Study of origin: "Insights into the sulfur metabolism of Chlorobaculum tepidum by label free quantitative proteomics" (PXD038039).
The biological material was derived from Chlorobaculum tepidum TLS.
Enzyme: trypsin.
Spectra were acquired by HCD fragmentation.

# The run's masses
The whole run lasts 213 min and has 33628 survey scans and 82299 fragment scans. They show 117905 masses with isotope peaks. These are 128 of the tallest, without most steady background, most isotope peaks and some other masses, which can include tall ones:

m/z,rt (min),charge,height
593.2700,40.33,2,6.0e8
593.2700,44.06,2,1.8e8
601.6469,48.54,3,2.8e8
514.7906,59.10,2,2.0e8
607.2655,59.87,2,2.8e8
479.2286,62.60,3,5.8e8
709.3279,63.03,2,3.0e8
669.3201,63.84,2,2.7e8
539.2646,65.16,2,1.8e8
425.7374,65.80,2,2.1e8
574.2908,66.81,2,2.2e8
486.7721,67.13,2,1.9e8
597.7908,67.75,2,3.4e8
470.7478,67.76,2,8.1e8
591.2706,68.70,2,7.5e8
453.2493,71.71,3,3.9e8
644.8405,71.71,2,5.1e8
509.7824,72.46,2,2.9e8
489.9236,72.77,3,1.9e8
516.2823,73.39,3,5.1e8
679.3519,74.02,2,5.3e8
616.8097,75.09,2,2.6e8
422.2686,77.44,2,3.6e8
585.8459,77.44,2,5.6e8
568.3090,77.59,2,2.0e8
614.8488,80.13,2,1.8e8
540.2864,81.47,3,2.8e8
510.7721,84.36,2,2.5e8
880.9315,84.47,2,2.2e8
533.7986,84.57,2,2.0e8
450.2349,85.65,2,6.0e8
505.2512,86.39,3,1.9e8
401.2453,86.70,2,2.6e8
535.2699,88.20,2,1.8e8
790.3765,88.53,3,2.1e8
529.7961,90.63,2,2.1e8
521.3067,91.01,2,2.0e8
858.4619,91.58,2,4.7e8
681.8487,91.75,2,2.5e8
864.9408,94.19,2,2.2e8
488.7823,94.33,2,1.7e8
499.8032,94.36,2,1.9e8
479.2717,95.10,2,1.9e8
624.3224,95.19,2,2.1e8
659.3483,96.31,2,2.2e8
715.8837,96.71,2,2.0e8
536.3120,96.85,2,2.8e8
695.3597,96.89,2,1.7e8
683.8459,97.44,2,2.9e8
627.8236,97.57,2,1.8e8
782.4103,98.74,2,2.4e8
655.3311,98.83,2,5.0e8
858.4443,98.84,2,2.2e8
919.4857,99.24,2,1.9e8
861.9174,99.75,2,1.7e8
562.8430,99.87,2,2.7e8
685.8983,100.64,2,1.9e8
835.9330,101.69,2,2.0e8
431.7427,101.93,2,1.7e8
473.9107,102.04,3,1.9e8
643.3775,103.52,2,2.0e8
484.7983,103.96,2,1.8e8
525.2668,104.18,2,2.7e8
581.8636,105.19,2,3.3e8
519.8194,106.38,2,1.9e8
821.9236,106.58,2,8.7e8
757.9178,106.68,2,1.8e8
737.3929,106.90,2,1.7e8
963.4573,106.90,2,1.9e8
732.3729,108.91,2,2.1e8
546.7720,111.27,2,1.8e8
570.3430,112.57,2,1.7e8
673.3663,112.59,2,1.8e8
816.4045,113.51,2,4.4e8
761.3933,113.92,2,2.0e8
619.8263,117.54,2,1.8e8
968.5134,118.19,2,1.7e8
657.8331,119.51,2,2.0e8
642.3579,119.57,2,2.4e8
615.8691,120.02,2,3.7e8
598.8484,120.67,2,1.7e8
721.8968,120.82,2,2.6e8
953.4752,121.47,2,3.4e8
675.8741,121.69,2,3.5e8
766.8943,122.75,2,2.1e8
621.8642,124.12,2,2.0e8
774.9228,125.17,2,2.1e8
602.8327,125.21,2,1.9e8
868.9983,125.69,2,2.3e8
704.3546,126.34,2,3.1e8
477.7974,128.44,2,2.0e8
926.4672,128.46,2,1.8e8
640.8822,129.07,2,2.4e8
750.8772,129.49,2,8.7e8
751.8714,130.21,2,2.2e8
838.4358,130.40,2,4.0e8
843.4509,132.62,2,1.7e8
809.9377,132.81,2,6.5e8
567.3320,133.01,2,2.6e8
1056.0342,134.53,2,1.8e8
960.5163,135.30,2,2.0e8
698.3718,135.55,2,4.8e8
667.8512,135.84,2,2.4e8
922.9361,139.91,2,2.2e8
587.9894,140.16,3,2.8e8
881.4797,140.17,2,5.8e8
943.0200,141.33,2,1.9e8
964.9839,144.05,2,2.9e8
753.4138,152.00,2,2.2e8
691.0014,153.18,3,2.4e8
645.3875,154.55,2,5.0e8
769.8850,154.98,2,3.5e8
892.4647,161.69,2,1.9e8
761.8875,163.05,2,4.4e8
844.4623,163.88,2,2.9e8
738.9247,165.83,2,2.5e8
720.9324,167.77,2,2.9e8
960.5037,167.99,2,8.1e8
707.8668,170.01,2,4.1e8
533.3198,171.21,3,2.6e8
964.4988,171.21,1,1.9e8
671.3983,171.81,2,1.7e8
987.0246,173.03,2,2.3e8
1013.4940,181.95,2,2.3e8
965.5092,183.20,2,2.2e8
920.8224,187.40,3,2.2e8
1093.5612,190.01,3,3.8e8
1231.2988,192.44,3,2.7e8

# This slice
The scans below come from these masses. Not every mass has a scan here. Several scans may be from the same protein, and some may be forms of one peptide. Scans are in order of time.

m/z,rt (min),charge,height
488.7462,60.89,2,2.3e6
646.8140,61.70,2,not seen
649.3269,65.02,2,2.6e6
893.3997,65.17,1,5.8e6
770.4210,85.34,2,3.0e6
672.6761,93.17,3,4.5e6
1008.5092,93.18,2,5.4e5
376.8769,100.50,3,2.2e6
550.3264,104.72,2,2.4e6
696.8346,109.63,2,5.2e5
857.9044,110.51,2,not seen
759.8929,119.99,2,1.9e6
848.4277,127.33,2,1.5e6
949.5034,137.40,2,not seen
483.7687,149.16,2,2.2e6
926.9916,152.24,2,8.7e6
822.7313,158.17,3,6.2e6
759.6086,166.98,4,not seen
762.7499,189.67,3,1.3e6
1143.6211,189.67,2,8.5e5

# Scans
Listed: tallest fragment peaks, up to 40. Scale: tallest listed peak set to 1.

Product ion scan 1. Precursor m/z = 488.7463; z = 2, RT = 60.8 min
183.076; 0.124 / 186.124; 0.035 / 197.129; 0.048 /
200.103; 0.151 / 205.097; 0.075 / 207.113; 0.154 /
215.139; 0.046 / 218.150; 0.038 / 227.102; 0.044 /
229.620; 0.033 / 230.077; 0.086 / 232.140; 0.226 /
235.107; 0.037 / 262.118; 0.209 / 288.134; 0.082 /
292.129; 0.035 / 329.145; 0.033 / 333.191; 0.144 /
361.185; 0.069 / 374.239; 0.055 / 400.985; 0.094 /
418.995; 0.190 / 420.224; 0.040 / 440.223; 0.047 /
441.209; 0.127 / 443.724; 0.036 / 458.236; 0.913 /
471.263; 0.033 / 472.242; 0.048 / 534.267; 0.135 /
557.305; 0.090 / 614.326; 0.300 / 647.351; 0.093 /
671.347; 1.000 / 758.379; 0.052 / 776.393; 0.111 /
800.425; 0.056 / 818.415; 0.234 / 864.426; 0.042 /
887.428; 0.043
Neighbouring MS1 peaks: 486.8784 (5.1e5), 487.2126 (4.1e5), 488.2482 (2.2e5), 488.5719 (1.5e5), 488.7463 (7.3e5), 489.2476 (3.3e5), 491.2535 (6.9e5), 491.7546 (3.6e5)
Possible sequences:
* ASFGGVPEGR, probability 0.99
Peak assignments:
ion	m/z
y2	232.140
y3	361.185
y4	458.236
y5	557.305
y6	614.326
y7	671.347
y8	818.415
y4-H2O	440.223
y4-NH3	441.209
y9-H2O	887.428
b3-H2O	288.134
VP internal	197.129
FG internal	205.097
SF-CO internal	207.113
PE internal	227.102
SF internal	235.107
FGG internal	262.118
SFG internal	292.129

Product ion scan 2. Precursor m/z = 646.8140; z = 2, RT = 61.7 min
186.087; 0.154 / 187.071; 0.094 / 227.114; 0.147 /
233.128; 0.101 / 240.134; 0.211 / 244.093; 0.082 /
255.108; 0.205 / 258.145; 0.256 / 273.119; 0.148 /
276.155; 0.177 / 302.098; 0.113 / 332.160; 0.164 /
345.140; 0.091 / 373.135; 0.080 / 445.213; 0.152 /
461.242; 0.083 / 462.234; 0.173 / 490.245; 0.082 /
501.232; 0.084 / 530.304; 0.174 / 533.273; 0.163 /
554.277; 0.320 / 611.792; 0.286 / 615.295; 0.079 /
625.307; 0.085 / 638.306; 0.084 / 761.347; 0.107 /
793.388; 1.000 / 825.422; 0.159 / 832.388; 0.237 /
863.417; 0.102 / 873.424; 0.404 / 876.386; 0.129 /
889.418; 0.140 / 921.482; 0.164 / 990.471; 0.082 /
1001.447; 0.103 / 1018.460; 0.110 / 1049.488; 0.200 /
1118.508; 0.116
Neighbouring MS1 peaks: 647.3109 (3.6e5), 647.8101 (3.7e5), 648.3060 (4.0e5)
Possible sequences:
* SRWEESTIER, probability 0.90
Peak assignments:
ion	m/z
y7	863.417
y8	1049.488
b7	876.386
b9	1118.508
b2-NH3	227.114
prec-NH3²⁺	638.306

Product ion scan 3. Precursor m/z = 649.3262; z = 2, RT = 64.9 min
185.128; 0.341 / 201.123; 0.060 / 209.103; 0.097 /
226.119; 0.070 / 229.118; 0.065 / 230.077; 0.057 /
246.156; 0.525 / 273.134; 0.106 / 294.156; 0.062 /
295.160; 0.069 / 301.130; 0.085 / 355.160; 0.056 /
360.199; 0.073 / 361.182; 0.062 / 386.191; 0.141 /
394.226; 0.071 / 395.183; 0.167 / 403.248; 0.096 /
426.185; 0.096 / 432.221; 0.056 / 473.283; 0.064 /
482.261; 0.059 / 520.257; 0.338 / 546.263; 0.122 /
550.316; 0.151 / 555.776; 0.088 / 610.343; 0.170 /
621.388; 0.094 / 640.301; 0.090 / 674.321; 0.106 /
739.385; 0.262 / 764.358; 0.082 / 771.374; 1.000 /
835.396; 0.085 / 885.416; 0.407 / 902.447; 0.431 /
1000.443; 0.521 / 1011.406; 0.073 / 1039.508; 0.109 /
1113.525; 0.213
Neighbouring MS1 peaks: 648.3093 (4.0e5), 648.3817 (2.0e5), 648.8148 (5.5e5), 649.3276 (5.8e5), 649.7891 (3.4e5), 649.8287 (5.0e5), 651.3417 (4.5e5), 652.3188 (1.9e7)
Possible sequences:
* ALLDNPQNADAR, probability 0.99
Peak assignments:
ion	m/z
y2	246.156
y3	361.182
y4	432.221
y5	546.263
y6	674.321
y7	771.374
y7²⁺	386.191
y8	885.416
y9	1000.443
y10	1113.525
b2	185.128
LD-CO internal	201.123
PQ internal	226.119
LD internal	229.118
DN internal	230.077

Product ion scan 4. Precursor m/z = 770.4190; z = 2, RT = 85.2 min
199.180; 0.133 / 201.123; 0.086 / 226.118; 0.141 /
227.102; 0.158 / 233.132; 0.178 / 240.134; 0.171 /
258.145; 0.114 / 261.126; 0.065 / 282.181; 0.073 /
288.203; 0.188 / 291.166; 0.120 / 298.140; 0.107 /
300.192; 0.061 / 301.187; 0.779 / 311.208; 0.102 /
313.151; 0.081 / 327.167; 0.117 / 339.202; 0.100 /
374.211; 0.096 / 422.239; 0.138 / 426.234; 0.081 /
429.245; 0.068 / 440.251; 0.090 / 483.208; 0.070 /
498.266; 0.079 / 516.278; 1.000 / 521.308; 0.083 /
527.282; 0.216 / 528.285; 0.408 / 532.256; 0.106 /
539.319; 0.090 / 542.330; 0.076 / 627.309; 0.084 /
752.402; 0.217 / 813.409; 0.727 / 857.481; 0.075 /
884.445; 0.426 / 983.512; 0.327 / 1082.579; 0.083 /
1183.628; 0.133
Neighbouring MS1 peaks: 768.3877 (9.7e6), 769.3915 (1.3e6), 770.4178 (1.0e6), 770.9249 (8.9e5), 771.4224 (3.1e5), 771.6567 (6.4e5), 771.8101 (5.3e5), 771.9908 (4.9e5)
Possible sequences:
* LGSVTVVAPAEPQSGK, probability 0.99
Peak assignments:
ion	m/z
y3	291.166
y5	516.278
y8	813.409
y9	884.445
y10	983.512
y11	1082.579
y12	1183.628
b3	258.145
y5-H2O	498.266
y6-H2O	627.309
b3-H2O	240.134
b4-H2O	339.202
b5-H2O	440.251
b6-H2O	539.319
VT internal	201.123
PQ internal	226.118
EP internal	227.102
VTV-H2O internal	282.181
PAE internal	298.140
VTV internal	300.192
PQS internal	313.151

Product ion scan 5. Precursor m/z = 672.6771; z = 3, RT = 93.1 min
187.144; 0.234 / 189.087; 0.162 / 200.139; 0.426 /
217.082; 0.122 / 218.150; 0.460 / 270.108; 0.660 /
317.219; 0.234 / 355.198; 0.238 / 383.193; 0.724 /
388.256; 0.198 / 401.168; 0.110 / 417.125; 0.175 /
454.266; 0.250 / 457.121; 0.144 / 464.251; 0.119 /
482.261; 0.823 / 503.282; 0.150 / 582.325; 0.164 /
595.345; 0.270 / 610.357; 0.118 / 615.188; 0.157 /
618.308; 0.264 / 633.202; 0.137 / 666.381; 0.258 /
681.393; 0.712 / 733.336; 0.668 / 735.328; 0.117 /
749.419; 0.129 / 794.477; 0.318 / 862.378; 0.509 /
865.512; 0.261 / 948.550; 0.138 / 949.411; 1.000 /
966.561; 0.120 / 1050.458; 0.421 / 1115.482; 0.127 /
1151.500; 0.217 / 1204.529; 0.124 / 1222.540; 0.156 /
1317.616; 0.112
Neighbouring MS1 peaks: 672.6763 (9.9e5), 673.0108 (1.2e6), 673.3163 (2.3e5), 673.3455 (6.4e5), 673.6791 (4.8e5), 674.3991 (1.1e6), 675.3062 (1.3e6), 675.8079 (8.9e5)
Possible sequences:
* AKPGDLVIATTSEDDDAVAK, probability 0.99
Peak assignments:
ion	m/z
y2	218.150
y3	317.219
y4	388.256
y5	503.282
y6	618.308
y7	733.336
y8	862.378
y9	949.411
y10	1050.458
y11	1151.500
y12	1222.540
b2	200.139
b6	582.325
b7	681.393
b8	794.477
b9	865.512
b10	966.561
y12-H2O	1204.529
y13-H2O	1317.616
b10-H2O	948.550
TS internal	189.087
SE internal	217.082
PGD internal	270.108
PGDL internal	383.193
DDAV internal	401.168
DDDA internal	417.125
PGDLV internal	482.261
PGDLVI internal	595.345

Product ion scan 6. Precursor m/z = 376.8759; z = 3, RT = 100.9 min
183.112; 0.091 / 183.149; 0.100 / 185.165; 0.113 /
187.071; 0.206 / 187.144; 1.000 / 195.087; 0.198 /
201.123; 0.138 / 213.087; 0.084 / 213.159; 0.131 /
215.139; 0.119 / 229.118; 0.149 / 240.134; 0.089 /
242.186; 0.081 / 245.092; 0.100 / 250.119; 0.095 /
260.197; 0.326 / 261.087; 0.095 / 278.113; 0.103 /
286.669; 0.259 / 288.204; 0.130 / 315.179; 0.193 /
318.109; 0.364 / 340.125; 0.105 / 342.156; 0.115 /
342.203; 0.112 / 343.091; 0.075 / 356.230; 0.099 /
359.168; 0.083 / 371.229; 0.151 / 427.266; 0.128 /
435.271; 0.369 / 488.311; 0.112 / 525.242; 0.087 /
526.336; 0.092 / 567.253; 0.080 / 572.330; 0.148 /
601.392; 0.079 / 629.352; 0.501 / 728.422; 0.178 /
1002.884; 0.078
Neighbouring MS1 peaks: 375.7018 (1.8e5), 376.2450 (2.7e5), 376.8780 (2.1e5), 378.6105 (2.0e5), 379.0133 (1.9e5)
Possible sequences:
* TLGEVGHFIR, probability 0.99
Peak assignments:
ion	m/z
y2	288.204
y3	435.271
y4	572.330
y4²⁺	286.669
y5	629.352
y5²⁺	315.179
y6	728.422
b2	215.139
a2	187.144
GE internal	187.071
GH internal	195.087
EV-CO internal	201.123
EV internal	229.118
GHF internal	342.156

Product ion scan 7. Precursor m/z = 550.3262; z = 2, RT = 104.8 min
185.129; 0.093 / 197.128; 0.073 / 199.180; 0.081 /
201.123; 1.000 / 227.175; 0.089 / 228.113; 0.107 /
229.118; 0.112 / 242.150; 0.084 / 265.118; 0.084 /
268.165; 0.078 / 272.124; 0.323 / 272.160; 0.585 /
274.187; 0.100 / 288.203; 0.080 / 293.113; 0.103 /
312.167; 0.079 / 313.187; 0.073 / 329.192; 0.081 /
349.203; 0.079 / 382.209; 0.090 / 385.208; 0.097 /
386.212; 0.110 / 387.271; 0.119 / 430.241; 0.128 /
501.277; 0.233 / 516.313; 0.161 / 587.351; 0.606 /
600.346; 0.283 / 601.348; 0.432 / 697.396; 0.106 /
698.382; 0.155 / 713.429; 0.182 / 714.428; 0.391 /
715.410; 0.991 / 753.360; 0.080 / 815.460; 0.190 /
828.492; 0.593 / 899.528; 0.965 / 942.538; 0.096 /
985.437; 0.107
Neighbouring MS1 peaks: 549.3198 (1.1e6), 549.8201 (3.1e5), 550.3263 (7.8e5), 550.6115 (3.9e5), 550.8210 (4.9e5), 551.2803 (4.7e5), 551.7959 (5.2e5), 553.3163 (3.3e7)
Possible sequences:
* SLAIQAEIVR, probability 0.99
Peak assignments:
ion	m/z
y2	274.187
y3	387.271
y4	516.313
y5	587.351
y6	715.410
y7	828.492
y8	899.528
b2	201.123
b3	272.160
y6-H2O	697.396
y6-NH3	698.382
y6-H2O²⁺	349.203
LA internal	185.129
IQ internal	242.150
AIQ internal	313.187
Likely also present: GVDILVATPGR/2 at m/z 549.32, with b3 272.124, y3 329.192, b4 385.208, y4 430.241, y5 501.277, y6 600.346, y7 713.429

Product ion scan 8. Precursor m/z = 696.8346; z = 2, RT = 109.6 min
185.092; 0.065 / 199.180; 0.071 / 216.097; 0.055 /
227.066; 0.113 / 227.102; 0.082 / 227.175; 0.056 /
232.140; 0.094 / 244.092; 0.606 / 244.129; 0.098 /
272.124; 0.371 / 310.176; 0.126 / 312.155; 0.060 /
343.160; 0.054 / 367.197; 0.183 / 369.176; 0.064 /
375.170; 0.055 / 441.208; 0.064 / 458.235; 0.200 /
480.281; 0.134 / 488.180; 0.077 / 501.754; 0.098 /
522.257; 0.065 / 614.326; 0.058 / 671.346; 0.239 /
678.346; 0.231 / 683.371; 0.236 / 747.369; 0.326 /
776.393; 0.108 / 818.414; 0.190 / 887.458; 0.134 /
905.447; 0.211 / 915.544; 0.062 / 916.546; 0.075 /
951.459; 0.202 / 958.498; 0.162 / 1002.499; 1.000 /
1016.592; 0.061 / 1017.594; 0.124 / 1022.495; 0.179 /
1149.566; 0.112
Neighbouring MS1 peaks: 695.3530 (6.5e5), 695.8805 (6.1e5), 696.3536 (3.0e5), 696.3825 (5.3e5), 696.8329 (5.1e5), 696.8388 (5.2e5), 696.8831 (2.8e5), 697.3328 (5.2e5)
Possible sequences:
* DQFPSFGGVPEGR, probability 0.90
Peak assignments:
ion	m/z
y2	232.140
y4	458.235
y6	614.326
y7	671.346
y8	818.414
y9	905.447
y10	1002.499
y10²⁺	501.754
y11	1149.566
b2	244.092
y4-NH3	441.208
b2-NH3	227.066
a2	216.097
PS internal	185.092
PE internal	227.102
Likely also present: DGVVAGFPM(ox)QDIK/2 at m/z 696.84, with b3 272.124, y6 747.369, y8 951.459, y9 1022.495

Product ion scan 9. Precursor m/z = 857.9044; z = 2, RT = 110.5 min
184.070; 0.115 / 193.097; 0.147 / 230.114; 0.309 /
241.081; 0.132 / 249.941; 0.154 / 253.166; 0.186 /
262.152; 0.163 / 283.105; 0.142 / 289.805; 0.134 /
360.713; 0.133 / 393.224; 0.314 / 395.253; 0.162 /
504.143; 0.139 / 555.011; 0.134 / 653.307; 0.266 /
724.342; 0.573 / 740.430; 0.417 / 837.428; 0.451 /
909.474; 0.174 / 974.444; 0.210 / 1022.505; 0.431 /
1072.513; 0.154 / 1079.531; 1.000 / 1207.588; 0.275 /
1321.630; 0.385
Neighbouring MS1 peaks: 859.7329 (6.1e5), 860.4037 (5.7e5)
Possible sequences:
* TAGYNQGNALAMEAFR via the M+1 peak, probability 0.99
Peak assignments:
ion	m/z
y3	393.224
y5	653.307
y6	724.342
y7	837.428
y9	1022.505
y10	1079.531
y11	1207.588
y12	1321.630
b3	230.114

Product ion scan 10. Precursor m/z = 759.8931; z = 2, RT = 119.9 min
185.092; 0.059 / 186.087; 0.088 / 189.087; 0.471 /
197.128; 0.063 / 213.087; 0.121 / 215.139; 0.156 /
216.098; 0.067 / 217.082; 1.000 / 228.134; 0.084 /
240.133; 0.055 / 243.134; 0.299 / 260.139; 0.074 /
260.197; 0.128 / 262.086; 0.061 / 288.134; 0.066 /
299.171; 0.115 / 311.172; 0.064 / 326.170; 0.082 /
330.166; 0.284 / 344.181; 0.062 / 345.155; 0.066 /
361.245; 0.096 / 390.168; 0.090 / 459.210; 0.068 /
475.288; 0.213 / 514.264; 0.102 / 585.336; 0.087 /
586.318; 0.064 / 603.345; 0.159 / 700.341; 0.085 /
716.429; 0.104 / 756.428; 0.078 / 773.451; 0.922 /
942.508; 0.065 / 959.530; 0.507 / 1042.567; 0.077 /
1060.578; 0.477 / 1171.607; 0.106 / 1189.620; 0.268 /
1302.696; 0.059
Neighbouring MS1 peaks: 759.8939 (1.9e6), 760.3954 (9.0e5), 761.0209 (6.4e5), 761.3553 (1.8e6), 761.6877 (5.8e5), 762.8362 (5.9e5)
Possible sequences:
* SELETWGLQNTIK, probability 0.99
Peak assignments:
ion	m/z
y2	260.197
y3	361.245
y4	475.288
y5	603.345
y6	716.429
y7	773.451
y8	959.530
y9	1060.578
y10	1189.620
y11	1302.696
b2	217.082
b3	330.166
b4	459.210
y5-H2O	585.336
y5-NH3	586.318
y7-NH3	756.428
y8-NH3	942.508
y9-H2O	1042.567
y10-H2O	1171.607
a2	189.087
TI-H2O internal	197.128
TI internal	215.139
NT internal	216.098
EL internal	243.134
TW-CO internal	260.139
TW internal	288.134
GLQ internal	299.171
LET-H2O internal	326.170
LET internal	344.181
TWG internal	345.155

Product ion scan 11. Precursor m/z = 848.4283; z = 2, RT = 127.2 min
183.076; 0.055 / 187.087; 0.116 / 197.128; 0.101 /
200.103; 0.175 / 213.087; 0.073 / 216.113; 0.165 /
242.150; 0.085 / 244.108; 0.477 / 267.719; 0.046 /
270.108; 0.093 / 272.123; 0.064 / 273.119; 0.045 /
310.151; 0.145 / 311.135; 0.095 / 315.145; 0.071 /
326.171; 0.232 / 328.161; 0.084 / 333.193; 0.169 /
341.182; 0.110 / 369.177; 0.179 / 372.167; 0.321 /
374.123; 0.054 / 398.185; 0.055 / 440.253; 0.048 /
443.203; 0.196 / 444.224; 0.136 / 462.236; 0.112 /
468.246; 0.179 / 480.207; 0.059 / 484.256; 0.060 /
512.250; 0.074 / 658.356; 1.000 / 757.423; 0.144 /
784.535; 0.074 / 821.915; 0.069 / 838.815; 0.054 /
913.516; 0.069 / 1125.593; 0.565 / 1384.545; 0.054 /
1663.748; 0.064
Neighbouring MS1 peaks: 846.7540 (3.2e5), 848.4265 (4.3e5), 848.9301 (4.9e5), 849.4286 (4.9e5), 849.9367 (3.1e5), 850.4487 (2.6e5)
Possible sequences:
* GWQAQPDGVVPVEWK, probability 0.99
Peak assignments:
ion	m/z
y2	333.193
y3	462.236
y5	658.356
y6	757.423
y8	913.516
y10	1125.593
b2	244.108
b3	372.167
b4	443.203
y3-H2O	444.224
a2	216.113
VP internal	197.128
QA internal	200.103
PD internal	213.087
PDG internal	270.108
DGV internal	272.123
WQ internal	315.145
PVE internal	326.171
QAQ internal	328.161
PDGV internal	369.177
PDGVV internal	468.246
PVEW internal	512.250

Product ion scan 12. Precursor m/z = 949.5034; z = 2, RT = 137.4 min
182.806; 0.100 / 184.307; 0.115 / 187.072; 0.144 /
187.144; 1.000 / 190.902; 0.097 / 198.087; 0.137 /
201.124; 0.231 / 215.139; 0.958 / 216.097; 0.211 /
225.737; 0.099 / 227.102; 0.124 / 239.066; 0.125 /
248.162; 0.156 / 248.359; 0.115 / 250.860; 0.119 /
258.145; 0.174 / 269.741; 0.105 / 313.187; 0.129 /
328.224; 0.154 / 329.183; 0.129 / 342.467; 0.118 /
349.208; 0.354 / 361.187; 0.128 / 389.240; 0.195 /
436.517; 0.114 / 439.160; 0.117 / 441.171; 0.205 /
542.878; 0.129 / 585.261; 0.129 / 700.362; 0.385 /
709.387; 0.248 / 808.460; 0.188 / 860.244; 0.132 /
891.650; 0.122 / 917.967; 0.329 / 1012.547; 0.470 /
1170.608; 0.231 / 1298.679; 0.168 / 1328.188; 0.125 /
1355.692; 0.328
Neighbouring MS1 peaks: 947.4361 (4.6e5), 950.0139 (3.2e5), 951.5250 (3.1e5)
Possible sequences:
* TIISQGGASAGFVNFVTTK, probability 0.99
Peak assignments:
ion	m/z
y2	248.162
y3	349.208
y6	709.387
y7	808.460
y9	1012.547
y11	1170.608
y13	1298.679
y14	1355.692
b2	215.139
b3	328.224
a2	187.144
SQ-H2O internal	198.087
IS internal	201.124
SQ internal	216.097
ISQ internal	329.183
FVN internal	361.187

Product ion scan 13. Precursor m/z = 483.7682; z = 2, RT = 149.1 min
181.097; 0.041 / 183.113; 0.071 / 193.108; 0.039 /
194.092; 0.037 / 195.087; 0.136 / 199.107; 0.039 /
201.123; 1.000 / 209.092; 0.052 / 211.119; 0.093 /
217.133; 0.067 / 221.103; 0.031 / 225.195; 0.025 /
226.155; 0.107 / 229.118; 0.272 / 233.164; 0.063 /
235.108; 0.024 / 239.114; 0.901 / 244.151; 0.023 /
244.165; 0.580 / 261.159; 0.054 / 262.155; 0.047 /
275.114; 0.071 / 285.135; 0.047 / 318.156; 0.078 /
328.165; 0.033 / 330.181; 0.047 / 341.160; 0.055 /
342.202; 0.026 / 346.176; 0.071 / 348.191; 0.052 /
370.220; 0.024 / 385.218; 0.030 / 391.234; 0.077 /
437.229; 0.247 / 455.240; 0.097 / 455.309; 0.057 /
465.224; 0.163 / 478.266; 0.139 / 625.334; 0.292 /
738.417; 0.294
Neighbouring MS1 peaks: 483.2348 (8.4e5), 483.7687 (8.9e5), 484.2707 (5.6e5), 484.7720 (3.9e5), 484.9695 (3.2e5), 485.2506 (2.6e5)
Possible sequences:
* DLLFSFPK, probability 0.99
Peak assignments:
ion	m/z
y2	244.165
y3	391.234
y4	478.266
y5	625.334
y6	738.417
b2	229.118
b3	342.202
y2-H2O	226.155
a2	201.123
LF-CO internal	233.164
FS internal	235.108
LF internal	261.159
LFS-H2O internal	330.181
LFS internal	348.191

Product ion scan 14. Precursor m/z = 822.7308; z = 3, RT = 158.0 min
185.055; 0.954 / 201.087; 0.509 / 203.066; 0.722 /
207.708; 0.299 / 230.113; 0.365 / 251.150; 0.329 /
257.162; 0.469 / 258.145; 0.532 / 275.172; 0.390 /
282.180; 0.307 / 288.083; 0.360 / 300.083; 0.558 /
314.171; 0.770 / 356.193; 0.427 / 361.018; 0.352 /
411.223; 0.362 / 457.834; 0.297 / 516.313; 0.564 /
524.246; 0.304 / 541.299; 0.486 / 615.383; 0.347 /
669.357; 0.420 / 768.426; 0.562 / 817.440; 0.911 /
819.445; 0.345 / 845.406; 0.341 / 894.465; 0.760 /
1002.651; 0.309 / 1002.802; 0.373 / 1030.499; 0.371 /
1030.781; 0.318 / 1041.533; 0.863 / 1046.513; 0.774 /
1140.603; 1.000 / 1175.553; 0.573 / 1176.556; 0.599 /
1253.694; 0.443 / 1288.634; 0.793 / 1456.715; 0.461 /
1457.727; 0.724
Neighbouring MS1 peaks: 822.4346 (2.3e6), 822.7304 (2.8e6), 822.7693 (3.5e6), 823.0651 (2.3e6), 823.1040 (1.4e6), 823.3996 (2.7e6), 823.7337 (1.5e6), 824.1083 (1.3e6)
Possible sequences:
* DSDGDSIESGLHIVFGGYTQLQK, probability 0.90
Peak assignments:
ion	m/z
y2	275.172
y4	516.313
y8	894.465
y9	1041.533
y10	1140.603
y11	1253.694
b2	203.066
y2-H2O	257.162
y2-NH3	258.145
y7-H2O	819.445
b2-H2O	185.055
b3-H2O	300.083
DGD internal	288.083
Likely also present: AELVQQVIQPALENDSDVILDR/3 at m/z 822.43, with b2 201.087, b3 314.171, b5 541.299, y5 615.383, b6 669.357, b7 768.426, y7 817.440, y9 1046.513, y10 1175.553, y11 1288.634

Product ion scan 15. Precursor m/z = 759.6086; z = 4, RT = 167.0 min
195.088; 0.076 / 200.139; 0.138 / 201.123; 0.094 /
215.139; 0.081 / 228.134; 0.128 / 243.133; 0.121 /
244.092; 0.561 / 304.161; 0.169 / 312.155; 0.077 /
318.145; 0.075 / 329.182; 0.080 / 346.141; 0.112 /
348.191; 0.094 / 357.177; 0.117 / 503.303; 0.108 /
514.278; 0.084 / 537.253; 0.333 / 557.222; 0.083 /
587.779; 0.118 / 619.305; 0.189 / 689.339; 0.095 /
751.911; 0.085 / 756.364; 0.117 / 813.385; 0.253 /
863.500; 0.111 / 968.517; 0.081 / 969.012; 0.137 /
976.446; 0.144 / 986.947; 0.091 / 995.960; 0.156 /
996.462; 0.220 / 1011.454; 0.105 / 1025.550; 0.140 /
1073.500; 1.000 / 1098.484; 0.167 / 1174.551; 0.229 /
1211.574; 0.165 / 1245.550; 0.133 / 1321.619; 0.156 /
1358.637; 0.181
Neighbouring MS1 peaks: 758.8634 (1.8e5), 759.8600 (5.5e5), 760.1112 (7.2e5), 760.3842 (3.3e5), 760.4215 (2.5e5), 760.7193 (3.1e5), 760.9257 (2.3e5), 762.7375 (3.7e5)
Possible sequences:
* GGELFSLFGHPSEGGELFTPYGHSVEER, probability 0.90
Peak assignments:
ion	m/z
y2	304.161
y5	619.305
y6	756.364
y7	813.385
y8	976.446
y9	1073.500
y9²⁺	537.253
y10	1174.551
y10²⁺	587.779
y11	1321.619
y18²⁺	995.960
b3	244.092
b4	357.177
b13	1358.637
y18-H2O²⁺	986.947
b12-H2O	1211.574
a4	329.182
GH internal	195.088
SL internal	201.123
EL-CO internal	215.139
EL internal	243.133
PYG internal	318.145
LFS internal	348.191
PSEGGE internal	557.222
y18²⁺ isotope	996.462

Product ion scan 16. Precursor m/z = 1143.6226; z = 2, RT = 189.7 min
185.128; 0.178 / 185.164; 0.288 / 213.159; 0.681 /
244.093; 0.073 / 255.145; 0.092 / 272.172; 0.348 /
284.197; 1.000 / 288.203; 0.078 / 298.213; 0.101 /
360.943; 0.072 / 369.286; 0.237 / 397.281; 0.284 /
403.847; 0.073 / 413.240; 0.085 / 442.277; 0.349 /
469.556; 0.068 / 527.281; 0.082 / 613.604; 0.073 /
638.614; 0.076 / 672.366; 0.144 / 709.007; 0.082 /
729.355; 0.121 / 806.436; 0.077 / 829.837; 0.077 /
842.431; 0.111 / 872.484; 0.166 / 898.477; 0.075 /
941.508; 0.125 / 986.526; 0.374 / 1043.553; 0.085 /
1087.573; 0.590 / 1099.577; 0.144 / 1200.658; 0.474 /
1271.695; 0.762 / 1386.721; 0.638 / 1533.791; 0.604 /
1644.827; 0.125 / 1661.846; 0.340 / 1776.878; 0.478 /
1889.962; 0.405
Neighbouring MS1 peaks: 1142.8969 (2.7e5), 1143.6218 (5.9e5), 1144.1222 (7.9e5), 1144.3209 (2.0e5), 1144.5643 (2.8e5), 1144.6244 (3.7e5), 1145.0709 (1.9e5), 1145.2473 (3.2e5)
Possible sequences:
* IVAILDQFDALTNSLTEGLPR, probability 0.99
Peak assignments:
ion	m/z
y2	272.172
y4	442.277
y6	672.366
y8	872.484
y9	986.526
y10	1087.573
y11	1200.658
y12	1271.695
y13	1386.721
y14	1533.791
y15	1661.846
y16	1776.878
y17	1889.962
b2	213.159
b3	284.197
b4	397.281
y2-NH3	255.145
y15-NH3	1644.827
a2	185.164
a4	369.286
AI internal	185.128
DQ internal	244.093
AIL internal	298.213
AILD internal	413.240

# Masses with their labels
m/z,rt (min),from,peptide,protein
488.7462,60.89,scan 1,ASFGGVPEGR,hsdS-2
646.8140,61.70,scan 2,SRWEESTIER,surE
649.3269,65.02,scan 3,ALLDNPQNADAR,Tetratricopeptide repeat protein (Q8KG97)
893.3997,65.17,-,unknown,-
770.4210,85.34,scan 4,LGSVTVVAPAEPQSGK,surE
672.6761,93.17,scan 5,AKPGDLVIATTSEDDDAVAK,hsdS-2
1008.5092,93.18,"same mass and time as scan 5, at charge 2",AKPGDLVIATTSEDDDAVAK,hsdS-2
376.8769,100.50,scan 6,TLGEVGHFIR,hsdS-2
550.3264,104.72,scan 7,SLAIQAEIVR,hsdS-2
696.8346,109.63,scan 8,DQFPSFGGVPEGR,hsdS-2
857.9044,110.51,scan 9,TAGYNQGNALAMEAFR via the M+1 peak,Tetratricopeptide repeat protein (Q8KG97)
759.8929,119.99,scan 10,SELETWGLQNTIK,surE
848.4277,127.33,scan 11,GWQAQPDGVVPVEWK,hsdS-2
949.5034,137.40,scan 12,TIISQGGASAGFVNFVTTK,hsdS-2
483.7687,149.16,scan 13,DLLFSFPK,hsdS-2
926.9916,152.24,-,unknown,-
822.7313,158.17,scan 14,DSDGDSIESGLHIVFGGYTQLQK,Zeta-carotene desaturase (Q8KCK1)
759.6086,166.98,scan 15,GGELFSLFGHPSEGGELFTPYGHSVEER,hsdS-2
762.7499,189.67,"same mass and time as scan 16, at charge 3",IVAILDQFDALTNSLTEGLPR,hsdS-2
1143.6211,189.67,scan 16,IVAILDQFDALTNSLTEGLPR,hsdS-2

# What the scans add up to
- Scans 1, 5, 6, 7, 8, 11, 12, 13, 15 and 16: 10 peptides of Type I restriction system specificity protein (hsdS-2, Q8KBA9). These scans cover residues 67-85, 151-160, 204-231, 240-264, 312-331, 405-425 and 439-469 of its 474 residues.
- Scans 2, 4 and 10: 3 peptides of 5'-nucleotidase SurE (surE, Q8KC69). These scans cover residues 33-48, 191-200 and 250-262 of its 263 residues.
- Scans 3 and 9: 2 peptides of Tetratricopeptide repeat protein (CT0071, Q8KG97). These scans cover residues 96-111 and 132-143 of its 215 residues.